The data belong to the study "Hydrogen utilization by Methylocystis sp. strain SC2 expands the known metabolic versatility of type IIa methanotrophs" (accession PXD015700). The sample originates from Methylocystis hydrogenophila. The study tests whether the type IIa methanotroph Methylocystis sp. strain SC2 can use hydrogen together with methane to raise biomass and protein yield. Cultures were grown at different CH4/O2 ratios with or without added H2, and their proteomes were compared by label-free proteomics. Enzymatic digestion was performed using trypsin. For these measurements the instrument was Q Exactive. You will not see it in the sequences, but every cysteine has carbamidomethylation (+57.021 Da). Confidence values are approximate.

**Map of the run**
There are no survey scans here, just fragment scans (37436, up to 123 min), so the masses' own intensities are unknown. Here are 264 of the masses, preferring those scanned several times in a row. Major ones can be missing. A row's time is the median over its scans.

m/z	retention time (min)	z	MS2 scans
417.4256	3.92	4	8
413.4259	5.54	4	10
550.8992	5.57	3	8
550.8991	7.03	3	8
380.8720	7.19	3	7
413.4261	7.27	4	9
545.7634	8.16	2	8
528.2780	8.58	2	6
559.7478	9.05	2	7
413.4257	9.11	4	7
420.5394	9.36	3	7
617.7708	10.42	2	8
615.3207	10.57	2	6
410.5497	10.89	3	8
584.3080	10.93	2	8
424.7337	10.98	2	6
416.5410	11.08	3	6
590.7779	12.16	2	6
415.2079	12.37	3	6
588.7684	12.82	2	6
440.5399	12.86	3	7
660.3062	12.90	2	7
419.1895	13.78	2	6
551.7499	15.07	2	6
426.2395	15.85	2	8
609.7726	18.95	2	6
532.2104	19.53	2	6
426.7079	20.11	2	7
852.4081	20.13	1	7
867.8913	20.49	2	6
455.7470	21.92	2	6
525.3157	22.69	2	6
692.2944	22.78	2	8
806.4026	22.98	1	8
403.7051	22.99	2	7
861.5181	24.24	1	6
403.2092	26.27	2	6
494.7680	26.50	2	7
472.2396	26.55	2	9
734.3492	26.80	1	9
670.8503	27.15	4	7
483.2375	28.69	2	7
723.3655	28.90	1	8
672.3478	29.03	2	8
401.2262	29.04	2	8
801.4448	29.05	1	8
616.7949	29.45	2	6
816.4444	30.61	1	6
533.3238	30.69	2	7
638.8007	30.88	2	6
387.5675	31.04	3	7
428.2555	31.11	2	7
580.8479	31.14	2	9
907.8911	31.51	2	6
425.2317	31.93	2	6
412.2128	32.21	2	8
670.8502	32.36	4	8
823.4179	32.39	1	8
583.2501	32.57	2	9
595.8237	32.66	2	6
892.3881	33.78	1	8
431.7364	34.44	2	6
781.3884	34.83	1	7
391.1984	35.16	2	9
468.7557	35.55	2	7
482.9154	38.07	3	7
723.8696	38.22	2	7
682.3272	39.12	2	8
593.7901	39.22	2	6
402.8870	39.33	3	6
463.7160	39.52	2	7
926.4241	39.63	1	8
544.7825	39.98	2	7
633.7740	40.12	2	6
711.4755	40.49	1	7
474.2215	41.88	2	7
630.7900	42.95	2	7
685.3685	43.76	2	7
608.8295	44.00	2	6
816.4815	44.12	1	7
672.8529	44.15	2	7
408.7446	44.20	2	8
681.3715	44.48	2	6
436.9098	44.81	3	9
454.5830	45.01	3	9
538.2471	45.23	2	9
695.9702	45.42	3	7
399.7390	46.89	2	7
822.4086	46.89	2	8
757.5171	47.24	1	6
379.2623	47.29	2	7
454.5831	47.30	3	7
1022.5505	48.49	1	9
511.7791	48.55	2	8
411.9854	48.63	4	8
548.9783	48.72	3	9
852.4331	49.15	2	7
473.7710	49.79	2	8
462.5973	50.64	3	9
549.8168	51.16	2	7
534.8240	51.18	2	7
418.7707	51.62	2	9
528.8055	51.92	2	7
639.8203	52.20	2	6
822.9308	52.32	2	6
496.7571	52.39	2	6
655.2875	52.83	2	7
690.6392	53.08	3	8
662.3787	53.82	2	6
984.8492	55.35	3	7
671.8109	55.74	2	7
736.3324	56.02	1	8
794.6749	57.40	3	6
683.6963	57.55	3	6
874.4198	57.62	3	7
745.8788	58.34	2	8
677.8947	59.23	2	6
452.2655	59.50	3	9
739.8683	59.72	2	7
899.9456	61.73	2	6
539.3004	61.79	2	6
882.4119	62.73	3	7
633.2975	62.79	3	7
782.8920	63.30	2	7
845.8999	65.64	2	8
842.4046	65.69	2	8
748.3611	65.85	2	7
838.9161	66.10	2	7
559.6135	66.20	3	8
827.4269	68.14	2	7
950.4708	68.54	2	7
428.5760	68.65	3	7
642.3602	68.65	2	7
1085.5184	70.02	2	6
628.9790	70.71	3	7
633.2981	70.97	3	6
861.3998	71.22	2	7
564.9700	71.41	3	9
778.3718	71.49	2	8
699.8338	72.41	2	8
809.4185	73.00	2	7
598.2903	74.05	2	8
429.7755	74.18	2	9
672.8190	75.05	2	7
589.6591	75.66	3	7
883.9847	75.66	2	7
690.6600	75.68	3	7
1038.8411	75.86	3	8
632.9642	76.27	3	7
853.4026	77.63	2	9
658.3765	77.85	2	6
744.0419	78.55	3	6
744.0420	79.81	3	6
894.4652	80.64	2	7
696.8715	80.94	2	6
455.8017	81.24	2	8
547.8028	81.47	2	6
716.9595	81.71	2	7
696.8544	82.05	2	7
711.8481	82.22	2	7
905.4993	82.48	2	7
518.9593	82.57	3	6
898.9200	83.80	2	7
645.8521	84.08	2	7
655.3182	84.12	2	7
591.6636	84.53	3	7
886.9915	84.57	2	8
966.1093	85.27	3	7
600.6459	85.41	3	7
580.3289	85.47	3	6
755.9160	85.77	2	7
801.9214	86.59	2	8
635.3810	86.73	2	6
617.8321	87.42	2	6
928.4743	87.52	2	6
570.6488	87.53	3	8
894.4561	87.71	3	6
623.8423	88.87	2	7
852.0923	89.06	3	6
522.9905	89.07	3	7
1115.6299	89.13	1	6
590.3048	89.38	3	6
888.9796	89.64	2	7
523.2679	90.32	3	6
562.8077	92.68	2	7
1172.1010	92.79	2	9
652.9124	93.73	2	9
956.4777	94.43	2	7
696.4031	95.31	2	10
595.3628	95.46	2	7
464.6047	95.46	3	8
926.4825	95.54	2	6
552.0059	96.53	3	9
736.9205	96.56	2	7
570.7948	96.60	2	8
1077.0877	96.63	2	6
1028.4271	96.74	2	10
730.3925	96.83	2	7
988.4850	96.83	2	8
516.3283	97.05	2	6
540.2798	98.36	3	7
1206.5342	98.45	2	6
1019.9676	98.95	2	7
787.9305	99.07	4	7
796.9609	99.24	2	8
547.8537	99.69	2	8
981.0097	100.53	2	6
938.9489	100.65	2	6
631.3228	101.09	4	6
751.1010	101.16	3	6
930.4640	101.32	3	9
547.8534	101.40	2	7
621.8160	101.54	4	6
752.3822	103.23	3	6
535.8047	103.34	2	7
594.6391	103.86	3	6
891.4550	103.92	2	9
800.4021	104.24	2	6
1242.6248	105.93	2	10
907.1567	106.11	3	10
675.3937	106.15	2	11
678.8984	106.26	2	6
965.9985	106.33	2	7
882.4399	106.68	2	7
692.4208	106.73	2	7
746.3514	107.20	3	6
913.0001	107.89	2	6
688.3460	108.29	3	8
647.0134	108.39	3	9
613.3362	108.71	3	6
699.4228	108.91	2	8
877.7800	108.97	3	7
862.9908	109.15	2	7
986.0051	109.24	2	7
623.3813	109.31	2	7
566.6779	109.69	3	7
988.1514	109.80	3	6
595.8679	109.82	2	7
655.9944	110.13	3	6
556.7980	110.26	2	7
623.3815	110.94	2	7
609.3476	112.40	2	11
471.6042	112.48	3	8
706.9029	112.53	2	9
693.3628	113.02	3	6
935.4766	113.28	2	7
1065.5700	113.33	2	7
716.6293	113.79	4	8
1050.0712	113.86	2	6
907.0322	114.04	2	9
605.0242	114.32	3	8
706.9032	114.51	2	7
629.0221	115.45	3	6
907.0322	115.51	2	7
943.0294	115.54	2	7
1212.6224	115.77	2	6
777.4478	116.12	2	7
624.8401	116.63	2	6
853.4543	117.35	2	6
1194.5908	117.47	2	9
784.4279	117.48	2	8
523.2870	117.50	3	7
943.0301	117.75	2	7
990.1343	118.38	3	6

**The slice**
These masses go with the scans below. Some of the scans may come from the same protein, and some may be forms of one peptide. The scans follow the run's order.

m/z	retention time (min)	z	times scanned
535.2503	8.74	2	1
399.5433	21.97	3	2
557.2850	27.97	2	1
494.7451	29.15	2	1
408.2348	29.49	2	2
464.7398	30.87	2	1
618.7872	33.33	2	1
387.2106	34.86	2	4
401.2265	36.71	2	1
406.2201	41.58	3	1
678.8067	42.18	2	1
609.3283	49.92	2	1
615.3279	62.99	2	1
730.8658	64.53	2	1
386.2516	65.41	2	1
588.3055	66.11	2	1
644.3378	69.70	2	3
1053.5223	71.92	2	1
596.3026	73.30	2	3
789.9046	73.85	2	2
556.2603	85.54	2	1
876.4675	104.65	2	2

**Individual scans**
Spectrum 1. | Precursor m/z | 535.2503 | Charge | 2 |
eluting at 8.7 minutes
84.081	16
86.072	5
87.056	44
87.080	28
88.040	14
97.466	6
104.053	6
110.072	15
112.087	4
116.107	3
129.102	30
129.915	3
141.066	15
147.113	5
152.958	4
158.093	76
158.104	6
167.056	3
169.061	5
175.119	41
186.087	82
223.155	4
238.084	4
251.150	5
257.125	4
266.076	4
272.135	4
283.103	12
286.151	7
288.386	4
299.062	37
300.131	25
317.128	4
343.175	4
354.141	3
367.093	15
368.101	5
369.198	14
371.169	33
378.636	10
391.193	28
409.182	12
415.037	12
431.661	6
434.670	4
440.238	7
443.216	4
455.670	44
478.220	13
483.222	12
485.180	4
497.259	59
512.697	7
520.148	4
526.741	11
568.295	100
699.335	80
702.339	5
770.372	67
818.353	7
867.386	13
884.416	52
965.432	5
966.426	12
Leading candidate: NANAMAGAGHR, 99%
From: Tim44-like domain-containing protein (EHO51_05045, A0A3G8M2K7, Methylocystis rosea)
Peak assignments: y1 175.119 | y3 369.198 | y4 440.238 | y5 497.259 | y6 568.295 | y7 699.335 | y8 770.372 | y9 884.416 | b2 186.087 | b3 300.131 | b4 371.169 | y9-NH3 867.386 | b2-NH3 169.061 | b3-NH3 283.103 | b4-NH3 354.141 | b5-NH3 485.180 | a1 87.056 | a2 158.093 | a3 272.135 | a4 343.175 | precursor-NH3++ 526.741 | int. ANA 257.125 | int. NAM 317.128 | M immonium 104.053 | H immonium 110.072 | R-NH3 immonium 112.087

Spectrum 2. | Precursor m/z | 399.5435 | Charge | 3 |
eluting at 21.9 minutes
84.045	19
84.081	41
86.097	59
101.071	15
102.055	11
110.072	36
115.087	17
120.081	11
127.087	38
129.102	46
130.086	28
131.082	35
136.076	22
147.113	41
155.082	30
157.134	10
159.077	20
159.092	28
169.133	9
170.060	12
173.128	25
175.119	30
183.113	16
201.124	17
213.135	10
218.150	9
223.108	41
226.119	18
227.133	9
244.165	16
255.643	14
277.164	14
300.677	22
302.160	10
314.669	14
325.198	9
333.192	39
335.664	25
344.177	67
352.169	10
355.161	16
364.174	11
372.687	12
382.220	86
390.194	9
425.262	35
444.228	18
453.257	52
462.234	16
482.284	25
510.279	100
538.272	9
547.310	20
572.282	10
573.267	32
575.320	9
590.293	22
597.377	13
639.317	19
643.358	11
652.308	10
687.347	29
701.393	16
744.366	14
Leading candidate: RPAGAGPQEWK, 99%
From: Tim44-like domain-containing protein (EHO51_05045, A0A3G8M2K7, Methylocystis rosea)
Peak assignments: y1 147.113 | y2 333.192 | y3 462.234 | y4 590.293 | y5 687.347 | y5++ 344.177 | y6 744.366 | y6++ 372.687 | b3 325.198 | b4 382.220 | b5 453.257 | b5++ 227.133 | b6 510.279 | b6++ 255.643 | y1-H2O 129.102 | y1-NH3 130.086 | y3-H2O 444.228 | y3-NH3++ 223.108 | y4-H2O 572.282 | y4-NH3 573.267 | y5-NH3++ 335.664 | y6-NH3++ 364.174 | a5 425.262 | a6 482.284 | int. GP-CO 127.087 | int. GP 155.082 | int. PQ 226.119 | int. PQE 355.161 | E-H2O immonium 84.045 | K-NH3 immonium 84.081 | Q immonium 101.071 | E immonium 102.055 | W immonium 159.092

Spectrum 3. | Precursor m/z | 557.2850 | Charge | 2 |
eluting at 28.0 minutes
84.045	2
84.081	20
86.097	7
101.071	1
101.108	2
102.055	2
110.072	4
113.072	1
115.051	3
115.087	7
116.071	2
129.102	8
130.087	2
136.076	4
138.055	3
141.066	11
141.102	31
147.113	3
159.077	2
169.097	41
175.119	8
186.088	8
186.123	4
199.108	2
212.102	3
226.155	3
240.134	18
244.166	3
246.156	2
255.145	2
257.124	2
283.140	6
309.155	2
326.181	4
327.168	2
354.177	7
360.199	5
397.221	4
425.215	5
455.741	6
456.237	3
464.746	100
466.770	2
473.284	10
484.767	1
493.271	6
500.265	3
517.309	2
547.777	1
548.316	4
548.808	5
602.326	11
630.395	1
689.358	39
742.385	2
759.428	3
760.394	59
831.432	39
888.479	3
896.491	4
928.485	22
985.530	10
Leading candidate: GGAPAASELNAR, 99%
From: Glutathione synthetase (gshB, A0A3G8M283, Methylocystis rosea)
Peak assignments: y1 175.119 | y2 246.156 | y3 360.199 | y4 473.284 | y5 602.326 | y6 689.358 | y7 760.394 | y8 831.432 | y9 928.485 | y9++ 464.746 | y10++ 500.265 | b2 115.051 | b3 186.088 | b4 283.140 | b5 354.177 | b6 425.215 | y7-H2O 742.385 | y9-H2O++ 455.741 | y9-NH3++ 456.237 | a4 255.145 | a5 326.181 | a6 397.221 | int. AS-H2O 141.066 | int. AP-CO 141.102 | int. AS 159.077 | int. AP 169.097 | int. APA 240.134 | int. PAAS 327.168 | E-H2O immonium 84.045 | L/I immonium 86.097 | E immonium 102.055
Further peaks fit a co-eluting peptide: KPEELLTQR/2 at m/z 557.32, with b2 226.155 | y4 517.309 | y5 630.395 | y7 888.479 | y8 985.530

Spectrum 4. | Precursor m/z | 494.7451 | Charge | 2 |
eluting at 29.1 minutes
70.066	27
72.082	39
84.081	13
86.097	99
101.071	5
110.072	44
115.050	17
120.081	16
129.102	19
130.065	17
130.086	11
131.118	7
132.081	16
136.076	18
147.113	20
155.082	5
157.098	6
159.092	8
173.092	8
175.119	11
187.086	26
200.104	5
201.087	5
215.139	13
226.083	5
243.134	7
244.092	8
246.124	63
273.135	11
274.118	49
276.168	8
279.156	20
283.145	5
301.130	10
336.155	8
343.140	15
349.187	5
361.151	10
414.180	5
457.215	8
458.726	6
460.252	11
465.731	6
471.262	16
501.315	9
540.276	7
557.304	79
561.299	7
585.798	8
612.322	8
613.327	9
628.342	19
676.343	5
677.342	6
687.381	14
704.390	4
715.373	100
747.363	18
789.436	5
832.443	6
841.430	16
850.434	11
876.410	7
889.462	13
Leading candidate: SWSAPPSTR, 99%
From: Tim44-like domain-containing protein (EHO51_05045, A0A3G8M2K7, Methylocystis rosea)
Peak assignments: y1 175.119 | y2 276.168 | y4 460.252 | y5 557.304 | y5++ 279.156 | y6 628.342 | y7 715.373 | b2 274.118 | b3 361.151 | y5-NH3 540.276 | y7-H2O++ 349.187 | b3-H2O 343.140 | b4-H2O 414.180 | a2 246.124 | P immonium 70.066 | W immonium 159.092

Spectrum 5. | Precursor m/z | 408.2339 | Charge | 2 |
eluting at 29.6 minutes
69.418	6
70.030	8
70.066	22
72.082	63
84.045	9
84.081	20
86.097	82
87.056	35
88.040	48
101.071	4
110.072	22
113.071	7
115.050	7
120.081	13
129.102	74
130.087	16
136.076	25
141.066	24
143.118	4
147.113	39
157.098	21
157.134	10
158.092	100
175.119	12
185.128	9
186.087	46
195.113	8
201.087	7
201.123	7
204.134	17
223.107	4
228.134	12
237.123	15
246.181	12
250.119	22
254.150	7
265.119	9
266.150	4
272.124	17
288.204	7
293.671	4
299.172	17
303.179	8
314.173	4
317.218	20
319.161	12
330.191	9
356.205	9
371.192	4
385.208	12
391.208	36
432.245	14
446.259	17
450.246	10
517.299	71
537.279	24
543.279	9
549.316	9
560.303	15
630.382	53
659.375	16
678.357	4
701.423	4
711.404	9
Leading candidate: GVVQIDGK, 95%
From: CoA ester lyase (F7D13_09295, A0ABX6EJU0, Methylocystis rosea)
Peak assignments: y1 147.113 | y2 204.134 | y3 319.161 | y4 432.245 | y5 560.303 | y6 659.375 | y6++ 330.191 | b2 157.098 | y1-NH3 130.087 | y5-NH3 543.279 | a2 129.102 | V immonium 72.082 | Q-NH3 immonium 84.045 | K-NH3 immonium 84.081 | L/I immonium 86.097 | D immonium 88.040 | Q immonium 101.071

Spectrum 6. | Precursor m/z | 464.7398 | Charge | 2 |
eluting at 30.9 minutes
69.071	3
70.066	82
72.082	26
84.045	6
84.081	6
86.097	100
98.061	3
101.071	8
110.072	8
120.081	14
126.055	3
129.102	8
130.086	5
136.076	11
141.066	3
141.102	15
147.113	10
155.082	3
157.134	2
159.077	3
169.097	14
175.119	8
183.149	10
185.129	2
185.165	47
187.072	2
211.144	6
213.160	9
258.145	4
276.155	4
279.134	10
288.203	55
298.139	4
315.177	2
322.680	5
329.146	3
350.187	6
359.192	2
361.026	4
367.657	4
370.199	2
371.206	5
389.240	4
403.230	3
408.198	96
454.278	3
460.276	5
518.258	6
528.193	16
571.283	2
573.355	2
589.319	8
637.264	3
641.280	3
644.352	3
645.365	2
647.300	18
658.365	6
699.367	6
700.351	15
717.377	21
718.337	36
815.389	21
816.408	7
Leading candidate: no reliable match

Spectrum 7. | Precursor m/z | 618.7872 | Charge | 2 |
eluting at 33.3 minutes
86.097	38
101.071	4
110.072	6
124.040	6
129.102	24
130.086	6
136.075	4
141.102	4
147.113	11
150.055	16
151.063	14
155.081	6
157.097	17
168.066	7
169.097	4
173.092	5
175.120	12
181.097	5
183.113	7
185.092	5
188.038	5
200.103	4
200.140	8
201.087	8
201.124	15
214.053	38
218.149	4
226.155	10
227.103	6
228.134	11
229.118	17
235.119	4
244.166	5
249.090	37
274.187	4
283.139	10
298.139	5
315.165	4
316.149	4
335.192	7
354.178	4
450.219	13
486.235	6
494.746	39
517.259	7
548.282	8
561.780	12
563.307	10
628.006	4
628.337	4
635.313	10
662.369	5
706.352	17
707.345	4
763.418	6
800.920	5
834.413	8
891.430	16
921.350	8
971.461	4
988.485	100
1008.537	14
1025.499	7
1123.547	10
Leading candidate: TM(ox)PGQASPFER, 99%
From: Tim44-like domain-containing protein (EHO51_05045, A0A3G8M2K7, Methylocystis rosea)
Peak assignments: y1 175.120 | y4 548.282 | y5 635.313 | y6 706.352 | y7 834.413 | y8 891.430 | y9 988.485 | y9++ 494.746 | b2 249.090 | y9-NH3 971.461 | y9-NH3++ 486.235 | b2-CH4SO 185.092 | int. PGQ 283.139 | int. PGQA 354.178 | Q immonium 101.071

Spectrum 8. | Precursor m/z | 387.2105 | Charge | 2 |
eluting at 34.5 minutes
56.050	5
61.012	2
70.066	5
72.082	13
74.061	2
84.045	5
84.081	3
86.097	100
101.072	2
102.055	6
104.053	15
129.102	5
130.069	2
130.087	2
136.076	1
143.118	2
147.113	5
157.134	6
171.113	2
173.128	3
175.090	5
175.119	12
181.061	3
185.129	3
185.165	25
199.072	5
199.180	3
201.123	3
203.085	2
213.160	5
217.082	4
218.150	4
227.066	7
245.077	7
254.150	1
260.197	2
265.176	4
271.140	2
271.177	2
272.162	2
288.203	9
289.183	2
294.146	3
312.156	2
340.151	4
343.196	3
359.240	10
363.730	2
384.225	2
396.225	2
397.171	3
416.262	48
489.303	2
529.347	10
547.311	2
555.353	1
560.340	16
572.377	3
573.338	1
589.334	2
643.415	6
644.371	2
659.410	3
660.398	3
Leading candidate: EDLGALR, 95%
From: Tim44-like domain-containing protein (EHO51_05045, A0A3G8M2K7, Methylocystis rosea)
Peak assignments: y1 175.119 | y2 288.203 | y3 359.240 | y4 416.262 | y5 529.347 | y5++ 265.176 | y6 644.371 | b2 245.077 | y2-NH3 271.177 | b2-H2O 227.066 | b3-H2O 340.151 | b4-H2O 397.171 | a1 102.055 | a2 217.082 | int. LG-CO 143.118 | int. AL-CO 157.134 | int. LG 171.113 | int. AL 185.129 | E-H2O immonium 84.045 | L/I immonium 86.097

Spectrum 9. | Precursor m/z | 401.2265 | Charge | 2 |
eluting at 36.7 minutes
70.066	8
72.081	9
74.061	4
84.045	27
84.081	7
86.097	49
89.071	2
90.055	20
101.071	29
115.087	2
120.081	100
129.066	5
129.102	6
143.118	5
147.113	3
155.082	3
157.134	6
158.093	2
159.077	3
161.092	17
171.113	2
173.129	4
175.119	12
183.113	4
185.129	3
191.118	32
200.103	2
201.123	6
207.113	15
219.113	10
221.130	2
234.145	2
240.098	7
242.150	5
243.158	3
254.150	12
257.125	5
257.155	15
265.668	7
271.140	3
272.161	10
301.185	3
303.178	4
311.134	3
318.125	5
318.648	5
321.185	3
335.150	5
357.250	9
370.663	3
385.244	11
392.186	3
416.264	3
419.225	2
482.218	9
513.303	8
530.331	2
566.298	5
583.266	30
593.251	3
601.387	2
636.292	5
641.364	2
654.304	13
Leading candidate: LSAIQQAA, 99%
From: Tim44-like domain-containing protein (EHO51_05045, A0A3G8M2K7, Methylocystis rosea)
Peak assignments: y1 90.055 | y2 161.092 | b2 201.123 | b3 272.161 | b4 385.244 | b5 513.303 | b6 641.364 | y3-H2O 271.140 | b2-H2O 183.113 | b3-H2O 254.150 | a2 173.129 | a4 357.250 | Q-NH3 immonium 84.045 | L/I immonium 86.097 | Q immonium 101.071

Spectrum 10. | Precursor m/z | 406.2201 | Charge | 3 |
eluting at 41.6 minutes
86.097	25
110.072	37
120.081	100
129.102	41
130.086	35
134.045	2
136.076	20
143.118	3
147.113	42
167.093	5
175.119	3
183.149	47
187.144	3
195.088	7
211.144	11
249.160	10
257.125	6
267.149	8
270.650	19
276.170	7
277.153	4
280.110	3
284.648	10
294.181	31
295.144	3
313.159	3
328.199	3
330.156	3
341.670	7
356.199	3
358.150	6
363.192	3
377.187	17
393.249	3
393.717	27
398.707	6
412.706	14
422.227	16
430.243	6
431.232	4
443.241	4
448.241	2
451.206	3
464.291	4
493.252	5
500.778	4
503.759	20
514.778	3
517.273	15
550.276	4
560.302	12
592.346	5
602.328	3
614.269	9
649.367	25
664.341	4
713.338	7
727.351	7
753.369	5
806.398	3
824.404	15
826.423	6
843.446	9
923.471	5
Leading candidate: PLYGHGGAAVFK, 99%
From: Glutathione synthetase (gshB, A0A3G8M283, Methylocystis rosea)
Peak assignments: y1 147.113 | y2 294.181 | y3 393.249 | y4 464.291 | y6 592.346 | y7 649.367 | y8++ 393.717 | y9 843.446 | y9++ 422.227 | y10++ 503.759 | y11++ 560.302 | b2 211.144 | b4 431.232 | b5++ 284.648 | b6++ 313.159 | b7++ 341.670 | b8 753.369 | b8++ 377.187 | b9 824.404 | b9++ 412.706 | b10 923.471 | y1-H2O 129.102 | y1-NH3 130.086 | y2-H2O 276.170 | y2-NH3 277.153 | y9-NH3 826.423 | b3-H2O 356.199 | b5-H2O 550.276 | b9-H2O 806.398 | a2 183.149 | int. GH-CO 167.093 | int. GH 195.088 | int. GGAA 257.125 | int. YGH 358.150 | L/I immonium 86.097 | H immonium 110.072 | F immonium 120.081 | Y immonium 136.076

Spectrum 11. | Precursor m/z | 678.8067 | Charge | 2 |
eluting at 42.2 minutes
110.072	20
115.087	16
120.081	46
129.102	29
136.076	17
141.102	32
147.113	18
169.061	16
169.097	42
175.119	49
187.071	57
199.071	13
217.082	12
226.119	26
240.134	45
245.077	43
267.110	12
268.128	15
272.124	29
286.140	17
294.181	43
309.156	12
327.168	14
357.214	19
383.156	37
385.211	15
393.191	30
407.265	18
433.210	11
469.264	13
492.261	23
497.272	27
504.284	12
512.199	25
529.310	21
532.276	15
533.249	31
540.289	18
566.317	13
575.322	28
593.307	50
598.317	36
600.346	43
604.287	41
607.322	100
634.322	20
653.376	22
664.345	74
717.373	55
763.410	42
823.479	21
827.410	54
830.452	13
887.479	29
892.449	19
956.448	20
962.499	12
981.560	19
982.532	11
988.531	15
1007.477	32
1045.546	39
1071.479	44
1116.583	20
Leading candidate: EGVDEYATVAM(ox)R, 99%
From: Tim44-like domain-containing protein (EHO51_05045, A0A3G8M2K7, Methylocystis rosea)
Peak assignments: y1 175.119 | y3 393.191 | y4 492.261 | y5 593.307 | y6 664.345 | y7 827.410 | y8 956.448 | y9 1071.479 | b2 187.071 | b3 286.140 | y5-CH4SO 529.310 | y6-CH4SO 600.346 | y7-CH4SO 763.410 | y8-CH4SO 892.449 | y9-CH4SO 1007.477 | b2-H2O 169.061 | b3-H2O 268.128 | b4-H2O 383.156 | b5-H2O 512.199 | int. GVD 272.124 | Y immonium 136.076
Further peaks fit a co-eluting peptide: AAPAGTGIIAGGPM(ox)R/2 at m/z 678.36, with b3 240.134 | y5 533.249 | y6 604.287 | y7 717.373 | y8 830.452 | y9 887.479 | y10 988.531 | y11 1045.546 | y12 1116.583

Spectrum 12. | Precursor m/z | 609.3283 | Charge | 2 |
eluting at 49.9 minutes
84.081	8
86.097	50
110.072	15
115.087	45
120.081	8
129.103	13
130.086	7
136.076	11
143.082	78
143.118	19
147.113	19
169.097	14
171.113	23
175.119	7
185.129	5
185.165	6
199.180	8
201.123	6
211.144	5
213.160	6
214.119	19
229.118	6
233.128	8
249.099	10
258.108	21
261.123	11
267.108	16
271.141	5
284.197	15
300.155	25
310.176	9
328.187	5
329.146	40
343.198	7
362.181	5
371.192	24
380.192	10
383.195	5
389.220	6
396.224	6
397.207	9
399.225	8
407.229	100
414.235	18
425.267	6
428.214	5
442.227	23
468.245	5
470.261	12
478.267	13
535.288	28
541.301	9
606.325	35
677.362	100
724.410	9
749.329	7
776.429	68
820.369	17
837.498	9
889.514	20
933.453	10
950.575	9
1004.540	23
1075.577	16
Leading candidate: AAADLVAAGAPYK, 99%
From: CoA ester lyase (F7D13_09295, A0ABX6EJU0, Methylocystis rosea)
Peak assignments: y1 147.113 | y2 310.176 | y3 407.229 | y4 478.267 | y5 535.288 | y6 606.325 | y7 677.362 | y8 776.429 | y9 889.514 | y10 1004.540 | y11 1075.577 | b2 143.082 | b3 214.119 | b4 329.146 | b5 442.227 | b6 541.301 | y1-H2O 129.103 | y1-NH3 130.086 | y3-H2O 389.220 | a2 115.087 | a5 414.235 | int. VA-CO 143.118 | int. AP 169.097 | int. VA 171.113 | int. LV-CO 185.165 | int. DL-CO 201.123 | int. LV 213.160 | int. DL 229.118 | int. PY-CO 233.128 | int. AAD 258.108 | int. PY 261.123 | int. AAGA 271.141 | int. LVA 284.197 | int. ADL 300.155 | int. DLV 328.187 | int. AADL 371.192 | int. ADLV 399.225 | K-NH3 immonium 84.081 | L/I immonium 86.097 | Y immonium 136.076

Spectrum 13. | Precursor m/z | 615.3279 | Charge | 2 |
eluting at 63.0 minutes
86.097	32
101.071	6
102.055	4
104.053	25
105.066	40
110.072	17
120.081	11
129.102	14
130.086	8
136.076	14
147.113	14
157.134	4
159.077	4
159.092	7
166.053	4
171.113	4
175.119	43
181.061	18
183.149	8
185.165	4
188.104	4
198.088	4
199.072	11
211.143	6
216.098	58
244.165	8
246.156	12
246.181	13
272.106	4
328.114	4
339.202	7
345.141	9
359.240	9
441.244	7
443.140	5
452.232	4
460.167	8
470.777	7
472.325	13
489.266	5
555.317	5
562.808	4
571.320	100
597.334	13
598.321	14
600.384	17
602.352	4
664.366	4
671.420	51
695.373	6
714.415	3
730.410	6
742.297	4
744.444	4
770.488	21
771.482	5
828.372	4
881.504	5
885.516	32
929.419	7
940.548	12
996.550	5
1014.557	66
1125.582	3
Leading candidate: SQEDVAQLLAR, 99%
From: ATP-binding protein (F7D13_04545, A0ABX6EFI2, Methylocystis rosea)
Peak assignments: y1 175.119 | y2 246.156 | y3 359.240 | y4 472.325 | y5 600.384 | y6 671.420 | y7 770.488 | y8 885.516 | y9 1014.557 | b2 216.098 | b3 345.141 | b4 460.167 | y9-H2O 996.550 | y10-NH3 1125.582 | y10-H2O++ 562.808 | b2-H2O 198.088 | b2-NH3 199.072 | b3-NH3 328.114 | b4-NH3 443.140 | a2 188.104 | int. VA 171.113 | L/I immonium 86.097 | Q immonium 101.071 | E immonium 102.055

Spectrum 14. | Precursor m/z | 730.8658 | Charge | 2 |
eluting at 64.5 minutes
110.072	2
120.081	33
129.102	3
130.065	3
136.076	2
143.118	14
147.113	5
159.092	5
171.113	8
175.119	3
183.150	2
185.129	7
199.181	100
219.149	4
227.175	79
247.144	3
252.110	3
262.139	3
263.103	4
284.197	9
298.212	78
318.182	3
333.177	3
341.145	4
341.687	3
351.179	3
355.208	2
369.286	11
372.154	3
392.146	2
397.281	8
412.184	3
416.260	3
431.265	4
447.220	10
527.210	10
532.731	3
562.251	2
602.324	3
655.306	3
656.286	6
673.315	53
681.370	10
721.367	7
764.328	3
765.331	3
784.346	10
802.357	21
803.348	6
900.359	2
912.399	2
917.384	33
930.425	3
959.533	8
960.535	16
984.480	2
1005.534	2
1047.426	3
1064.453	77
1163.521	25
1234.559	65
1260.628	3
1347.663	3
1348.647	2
Leading candidate: IIAVFDEPENADK, 99%
From: CoA ester lyase (F7D13_09295, A0ABX6EJU0, Methylocystis rosea)
Peak assignments: y1 147.113 | y2 262.139 | y3 333.177 | y4 447.220 | y6 673.315 | y7 802.357 | y8 917.384 | y9 1064.453 | y9++ 532.731 | y10 1163.521 | y11 1234.559 | b2 227.175 | b3 298.212 | b4 397.281 | y1-H2O 129.102 | y6-H2O 655.306 | y6-NH3 656.286 | y7-H2O 784.346 | y8-NH3 900.359 | y9-NH3 1047.426 | a2 199.181 | a4 369.286 | int. AV-CO 143.118 | int. AV 171.113 | int. IA 185.129 | int. VF-CO 219.149 | int. VF 247.144 | int. FD 263.103 | int. IAV 284.197 | int. AVF 318.182 | int. PEN 341.145 | int. FDE 392.146 | int. PENA 412.184 | int. IAVF 431.265 | int. PENAD 527.210 | F immonium 120.081

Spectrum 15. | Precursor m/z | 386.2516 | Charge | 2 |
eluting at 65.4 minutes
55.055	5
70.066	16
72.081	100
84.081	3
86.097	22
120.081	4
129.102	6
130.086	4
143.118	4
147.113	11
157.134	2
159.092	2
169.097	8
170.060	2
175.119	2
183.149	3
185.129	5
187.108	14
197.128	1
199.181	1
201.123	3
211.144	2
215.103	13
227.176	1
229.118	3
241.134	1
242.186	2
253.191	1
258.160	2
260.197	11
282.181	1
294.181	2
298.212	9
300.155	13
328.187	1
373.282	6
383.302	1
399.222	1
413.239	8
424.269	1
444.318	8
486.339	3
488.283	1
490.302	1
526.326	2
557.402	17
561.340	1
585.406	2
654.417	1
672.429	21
Leading candidate: VDLALLK, 99%
From: ATP-binding protein (F7D13_04545, A0ABX6EFI2, Methylocystis rosea)
Peak assignments: y1 147.113 | y2 260.197 | y3 373.282 | y4 444.318 | y5 557.402 | y6 672.429 | b2 215.103 | b3 328.187 | b4 399.222 | y1-H2O 129.102 | y1-NH3 130.086 | y2-H2O 242.186 | y6-H2O 654.417 | a2 187.108 | int. LA-CO 157.134 | int. LA 185.129 | int. LL-CO 199.181 | int. DL-CO 201.123 | int. LL 227.176 | int. DL 229.118 | int. LAL 298.212 | int. DLA 300.155 | int. DLAL 413.239 | V immonium 72.081 | K-NH3 immonium 84.081 | L/I immonium 86.097

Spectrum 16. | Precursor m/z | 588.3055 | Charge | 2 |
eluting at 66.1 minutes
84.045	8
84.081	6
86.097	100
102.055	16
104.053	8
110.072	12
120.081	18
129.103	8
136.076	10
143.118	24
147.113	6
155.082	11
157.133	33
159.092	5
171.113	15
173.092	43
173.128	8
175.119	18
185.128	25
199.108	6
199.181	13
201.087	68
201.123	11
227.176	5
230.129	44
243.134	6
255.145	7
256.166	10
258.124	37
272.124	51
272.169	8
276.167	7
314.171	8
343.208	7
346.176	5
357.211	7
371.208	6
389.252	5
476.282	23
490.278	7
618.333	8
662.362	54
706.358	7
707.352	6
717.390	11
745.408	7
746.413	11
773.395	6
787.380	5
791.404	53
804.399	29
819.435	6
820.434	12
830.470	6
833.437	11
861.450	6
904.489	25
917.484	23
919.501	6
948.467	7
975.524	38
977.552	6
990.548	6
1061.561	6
Leading candidate: AEALEWSITR, 99%
From: ATP-binding protein (F7D13_04545, A0ABX6EFI2, Methylocystis rosea)
Peak assignments: y1 175.119 | y2 276.167 | y3 389.252 | y4 476.282 | y5 662.362 | y6 791.404 | y7 904.489 | y8 975.524 | b2 201.087 | b3 272.124 | y6-H2O 773.395 | a2 173.092 | int. AL-CO 157.133 | int. SI-CO 173.128 | int. AL 185.128 | int. SI 201.123 | int. LE 243.134 | int. EAL 314.171 | E-H2O immonium 84.045 | L/I immonium 86.097 | E immonium 102.055 | W immonium 159.092

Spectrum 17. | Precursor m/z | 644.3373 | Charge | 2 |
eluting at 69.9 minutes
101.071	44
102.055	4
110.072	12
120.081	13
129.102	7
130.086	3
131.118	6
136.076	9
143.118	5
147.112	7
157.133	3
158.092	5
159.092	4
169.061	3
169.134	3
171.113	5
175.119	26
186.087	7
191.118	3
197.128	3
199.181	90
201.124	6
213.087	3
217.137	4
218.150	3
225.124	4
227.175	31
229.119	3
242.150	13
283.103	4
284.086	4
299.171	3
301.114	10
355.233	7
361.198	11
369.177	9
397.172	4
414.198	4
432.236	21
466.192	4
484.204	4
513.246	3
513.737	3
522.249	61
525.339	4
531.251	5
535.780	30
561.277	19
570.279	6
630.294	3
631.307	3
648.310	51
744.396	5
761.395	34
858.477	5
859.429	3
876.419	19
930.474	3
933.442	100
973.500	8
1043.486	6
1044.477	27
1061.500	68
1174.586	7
Leading candidate: LLQGDLSEAWR, 99%
From: Tim44-like domain-containing protein (EHO51_05045, A0A3G8M2K7, Methylocystis rosea)
Peak assignments: y1 175.119 | y2 361.198 | y3 432.236 | y4 561.277 | y5 648.310 | y6 761.395 | y7 876.419 | y8 933.442 | y9 1061.500 | y9++ 531.251 | y10 1174.586 | b2 227.175 | b3 355.233 | y1-NH3 158.092 | y5-H2O 630.294 | y9-H2O 1043.486 | y9-NH3 1044.477 | y9-H2O++ 522.249 | a2 199.181 | int. QG 186.087 | int. LS 201.124 | int. DL 229.119 | int. LQ 242.150 | int. LQG 299.171 | int. QGD 301.114 | int. LQGD 414.198 | Q immonium 101.071 | E immonium 102.055 | W immonium 159.092

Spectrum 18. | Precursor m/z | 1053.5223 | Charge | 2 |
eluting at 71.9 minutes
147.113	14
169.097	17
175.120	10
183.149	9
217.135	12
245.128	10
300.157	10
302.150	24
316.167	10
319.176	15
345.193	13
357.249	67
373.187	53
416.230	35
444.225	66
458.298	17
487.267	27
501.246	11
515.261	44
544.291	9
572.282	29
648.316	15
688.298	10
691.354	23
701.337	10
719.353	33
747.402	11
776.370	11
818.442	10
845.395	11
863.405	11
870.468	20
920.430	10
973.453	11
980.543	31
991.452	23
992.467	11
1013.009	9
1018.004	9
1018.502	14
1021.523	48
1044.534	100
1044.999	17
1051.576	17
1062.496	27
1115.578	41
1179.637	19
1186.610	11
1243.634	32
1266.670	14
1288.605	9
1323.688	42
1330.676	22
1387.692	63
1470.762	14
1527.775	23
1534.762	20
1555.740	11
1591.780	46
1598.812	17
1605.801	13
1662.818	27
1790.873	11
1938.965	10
Leading candidate: APFGAAGFGSGASPEAAMATPIK, 98%
From: Tim44-like domain-containing protein (EHO51_05045, A0A3G8M2K7, Methylocystis rosea)
Peak assignments: y1 147.113 | y3 357.249 | y4 458.298 | y11 1115.578 | y12 1186.610 | y13 1243.634 | y14 1330.676 | y15 1387.692 | y16 1534.762 | y17 1591.780 | y18 1662.818 | y20 1790.873 | y22++ 1018.004 | b2 169.097 | b3 316.167 | b4 373.187 | b5 444.225 | b6 515.261 | b7 572.282 | b8 719.353 | b9 776.370 | b10 863.405 | b11 920.430 | b8-H2O 701.337 | b10-H2O 845.395 | b12-H2O 973.453 | a4 345.193 | a5 416.230 | a6 487.267 | a7 544.291 | a8 691.354 | precursor-NH3++ 1044.999 | int. PF-CO 217.135 | int. PF 245.128 | int. PFG 302.150 | int. PFGAAG 501.246 | y22++ isotope 1018.502

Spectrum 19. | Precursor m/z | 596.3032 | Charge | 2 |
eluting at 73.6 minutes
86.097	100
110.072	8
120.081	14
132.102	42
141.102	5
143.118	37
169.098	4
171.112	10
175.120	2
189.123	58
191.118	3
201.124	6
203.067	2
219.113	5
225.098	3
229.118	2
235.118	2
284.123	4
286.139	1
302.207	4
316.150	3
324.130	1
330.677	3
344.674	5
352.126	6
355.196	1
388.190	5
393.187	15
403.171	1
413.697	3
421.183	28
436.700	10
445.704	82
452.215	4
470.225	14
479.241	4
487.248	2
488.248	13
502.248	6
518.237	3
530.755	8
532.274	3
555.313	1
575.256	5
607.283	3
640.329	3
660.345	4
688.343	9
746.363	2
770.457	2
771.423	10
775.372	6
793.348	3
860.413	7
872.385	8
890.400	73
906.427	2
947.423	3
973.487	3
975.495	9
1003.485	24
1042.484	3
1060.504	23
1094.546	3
Leading candidate: PADHPGLSDLGL, 90% or FALNDVIEDR, 5%
The fragments do not clearly separate these candidates.
Peak assignments (first sequence): y1 132.102 | y2 189.123 | y3 302.207 | y8 771.423 | y11 1094.546 | b2 169.098 | b3 284.123 | b4 421.183 | b5 518.237 | b6 575.256 | b7 688.343 | b7++ 344.674 | b8 775.372 | b8++ 388.190 | b9 890.400 | b9++ 445.704 | b10 1003.485 | b10++ 502.248 | b11 1060.504 | b11++ 530.755 | y2-H2O 171.112 | b4-H2O 403.171 | b9-H2O 872.385 | b9-H2O++ 436.700 | a2 141.102 | a4 393.187 | a7 660.345 | a10 975.495 | int. LS 201.124 | int. SD 203.067 | int. DL 229.118 | int. HP 235.118 | int. DLG 286.139 | int. LSD 316.150 | int. ADH 324.130 | int. PGLS 355.196 | int. PGLSD 470.225 | L/I immonium 86.097 | H immonium 110.072

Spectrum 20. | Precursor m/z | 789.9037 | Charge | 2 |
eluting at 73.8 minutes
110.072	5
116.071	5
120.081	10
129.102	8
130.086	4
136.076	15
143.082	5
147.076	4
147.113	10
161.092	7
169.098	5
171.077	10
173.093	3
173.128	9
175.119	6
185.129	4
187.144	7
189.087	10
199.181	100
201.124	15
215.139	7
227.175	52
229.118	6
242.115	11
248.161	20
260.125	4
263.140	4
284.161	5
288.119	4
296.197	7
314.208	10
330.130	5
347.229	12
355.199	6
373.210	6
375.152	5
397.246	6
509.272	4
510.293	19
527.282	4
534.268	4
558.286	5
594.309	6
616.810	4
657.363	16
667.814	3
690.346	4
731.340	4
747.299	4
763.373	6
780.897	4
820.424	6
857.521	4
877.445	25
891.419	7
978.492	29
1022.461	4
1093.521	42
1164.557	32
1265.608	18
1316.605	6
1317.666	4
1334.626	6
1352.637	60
Leading candidate: LLSTADTGYFYVTK, 99%
From: Large ribosomal subunit protein bL33 (rpmG, A0A9W6LSV6, Methylocystis echinoides)
Peak assignments: y1 147.113 | y2 248.161 | y3 347.229 | y4 510.293 | y5 657.363 | y6 820.424 | y7 877.445 | y8 978.492 | y9 1093.521 | y10 1164.557 | y11 1265.608 | y12 1352.637 | b2 227.175 | b3 314.208 | y1-H2O 129.102 | y1-NH3 130.086 | y12-H2O 1334.626 | y12-H2O++ 667.814 | b3-H2O 296.197 | b4-H2O 397.246 | a2 199.181 | precursor-H2O++ 780.897 | int. ST-CO 161.092 | int. ST-H2O 171.077 | int. TA 173.093 | int. LS-CO 173.128 | int. ST 189.087 | int. LS 201.124 | int. STA-H2O 242.115 | int. STA 260.125 | int. YV 263.140 | int. TAD 288.119 | int. LSTA 373.210 | int. STAD 375.152 | F immonium 120.081 | Y immonium 136.076

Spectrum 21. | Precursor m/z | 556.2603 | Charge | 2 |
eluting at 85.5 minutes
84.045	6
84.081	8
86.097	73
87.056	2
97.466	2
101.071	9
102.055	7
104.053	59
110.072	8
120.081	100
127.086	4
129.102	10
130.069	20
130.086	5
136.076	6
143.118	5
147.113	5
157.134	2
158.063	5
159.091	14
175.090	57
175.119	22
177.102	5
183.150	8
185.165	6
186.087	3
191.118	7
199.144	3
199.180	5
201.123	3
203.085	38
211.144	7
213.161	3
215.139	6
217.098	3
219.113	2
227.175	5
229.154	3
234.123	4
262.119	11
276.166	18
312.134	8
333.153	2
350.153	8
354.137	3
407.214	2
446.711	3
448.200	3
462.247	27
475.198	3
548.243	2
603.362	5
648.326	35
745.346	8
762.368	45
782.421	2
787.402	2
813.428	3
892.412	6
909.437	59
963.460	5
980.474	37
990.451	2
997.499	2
Leading candidate: MAFNWWTR, 99%
From: Tim44-like domain-containing protein (EHO51_05045, A0A3G8M2K7, Methylocystis rosea)
Peak assignments: y1 175.119 | y2 276.166 | y3 462.247 | y4 648.326 | y5 762.368 | y6 909.437 | y7 980.474 | b2 203.085 | b3 350.153 | y5-NH3 745.346 | y6-NH3 892.412 | y6-NH3++ 446.711 | a2 175.090 | int. AF-CO 191.118 | int. AF 219.113 | int. FN-CO 234.123 | int. FN 262.119 | int. AFN 333.153 | int. FNW 448.200 | N immonium 87.056 | M immonium 104.053 | F immonium 120.081 | W immonium 159.091

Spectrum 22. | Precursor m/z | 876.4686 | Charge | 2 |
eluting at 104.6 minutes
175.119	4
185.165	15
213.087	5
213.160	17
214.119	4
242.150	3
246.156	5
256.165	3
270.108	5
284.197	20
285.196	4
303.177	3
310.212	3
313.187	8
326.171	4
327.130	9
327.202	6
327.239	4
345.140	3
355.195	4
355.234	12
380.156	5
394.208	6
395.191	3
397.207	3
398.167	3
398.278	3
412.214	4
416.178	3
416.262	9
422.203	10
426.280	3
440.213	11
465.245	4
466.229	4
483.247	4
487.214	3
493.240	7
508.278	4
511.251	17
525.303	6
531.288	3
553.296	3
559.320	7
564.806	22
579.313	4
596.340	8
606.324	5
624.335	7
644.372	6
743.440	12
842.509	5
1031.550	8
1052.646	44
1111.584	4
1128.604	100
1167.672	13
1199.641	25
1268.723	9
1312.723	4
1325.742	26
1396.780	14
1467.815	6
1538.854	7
Leading candidate: IGGPDLAPPLFDAIEAR, 90%
From: Glutathione synthetase (gshB, A0A3G8M283, Methylocystis rosea)
Peak assignments: y1 175.119 | y2 246.156 | y5 559.320 | y9 1031.550 | y10 1128.604 | y10++ 564.806 | y11 1199.641 | y12 1312.723 | b5 440.213 | b6 553.296 | b7 624.335 | y10-NH3 1111.584 | b5-H2O 422.203 | b7-H2O 606.324 | a6 525.303 | a7 596.340 | int. GPD 270.108 | int. PDL 326.171 | int. GGPD 327.130 | int. PDLA 397.207

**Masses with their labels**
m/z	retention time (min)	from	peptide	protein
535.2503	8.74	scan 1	NANAMAGAGHR	Tim44-like domain-containing protein (A0A3G8M2K7)
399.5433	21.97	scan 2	RPAGAGPQEWK	Tim44-like domain-containing protein (A0A3G8M2K7)
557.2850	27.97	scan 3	GGAPAASELNAR	gshB
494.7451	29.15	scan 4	SWSAPPSTR	Tim44-like domain-containing protein (A0A3G8M2K7)
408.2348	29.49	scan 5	GVVQIDGK	CoA ester lyase (A0ABX6EJU0)
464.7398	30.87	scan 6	unknown	-
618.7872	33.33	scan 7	TM(ox)PGQASPFER	Tim44-like domain-containing protein (A0A3G8M2K7)
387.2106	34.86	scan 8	EDLGALR	Tim44-like domain-containing protein (A0A3G8M2K7)
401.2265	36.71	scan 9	LSAIQQAA	Tim44-like domain-containing protein (A0A3G8M2K7)
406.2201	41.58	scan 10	PLYGHGGAAVFK	gshB
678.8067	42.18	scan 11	EGVDEYATVAM(ox)R	Tim44-like domain-containing protein (A0A3G8M2K7)
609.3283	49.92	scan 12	AAADLVAAGAPYK	CoA ester lyase (A0ABX6EJU0)
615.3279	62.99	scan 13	SQEDVAQLLAR	ATP-binding protein (A0ABX6EFI2)
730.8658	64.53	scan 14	IIAVFDEPENADK	CoA ester lyase (A0ABX6EJU0)
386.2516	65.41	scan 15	VDLALLK	ATP-binding protein (A0ABX6EFI2)
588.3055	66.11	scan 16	AEALEWSITR	ATP-binding protein (A0ABX6EFI2)
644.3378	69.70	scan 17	LLQGDLSEAWR	Tim44-like domain-containing protein (A0A3G8M2K7)
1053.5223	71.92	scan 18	APFGAAGFGSGASPEAAMATPIK	Tim44-like domain-containing protein (A0A3G8M2K7)
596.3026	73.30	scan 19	PADHPGLSDLGL	-
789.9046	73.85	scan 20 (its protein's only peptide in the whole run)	LLSTADTGYFYVTK	rpmG (rests on one peptide)
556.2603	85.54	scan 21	MAFNWWTR	Tim44-like domain-containing protein (A0A3G8M2K7)
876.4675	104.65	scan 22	IGGPDLAPPLFDAIEAR	gshB

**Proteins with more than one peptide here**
- Scans 1, 2, 4, 7, 8, 9, 11, 17, 18 and 21: 10 peptides of Tim44-like domain-containing protein (EHO51_05045, A0A3G8M2K7, Methylocystis rosea). These scans cover residues 45-64, 141-148, 150-160, 173-195, 218-224, 256-278 and 311-329 of its 329 residues.
- Scans 3, 10 and 22: 3 peptides of Glutathione synthetase (gshB, A0A3G8M283, Methylocystis rosea). These scans cover residues 160-171, 237-248 and 294-310 of its 325 residues.
- Scans 5, 12 and 14: 3 peptides of CoA ester lyase (F7D13_09295, A0ABX6EJU0, Methylocystis rosea). These scans cover residues 106-118 and 248-268 of its 289 residues.
- Scans 13, 15 and 16: 3 peptides of ATP-binding protein (F7D13_04545, A0ABX6EFI2, Methylocystis rosea). These scans cover residues 2-12, 54-60 and 249-258 of its 282 residues.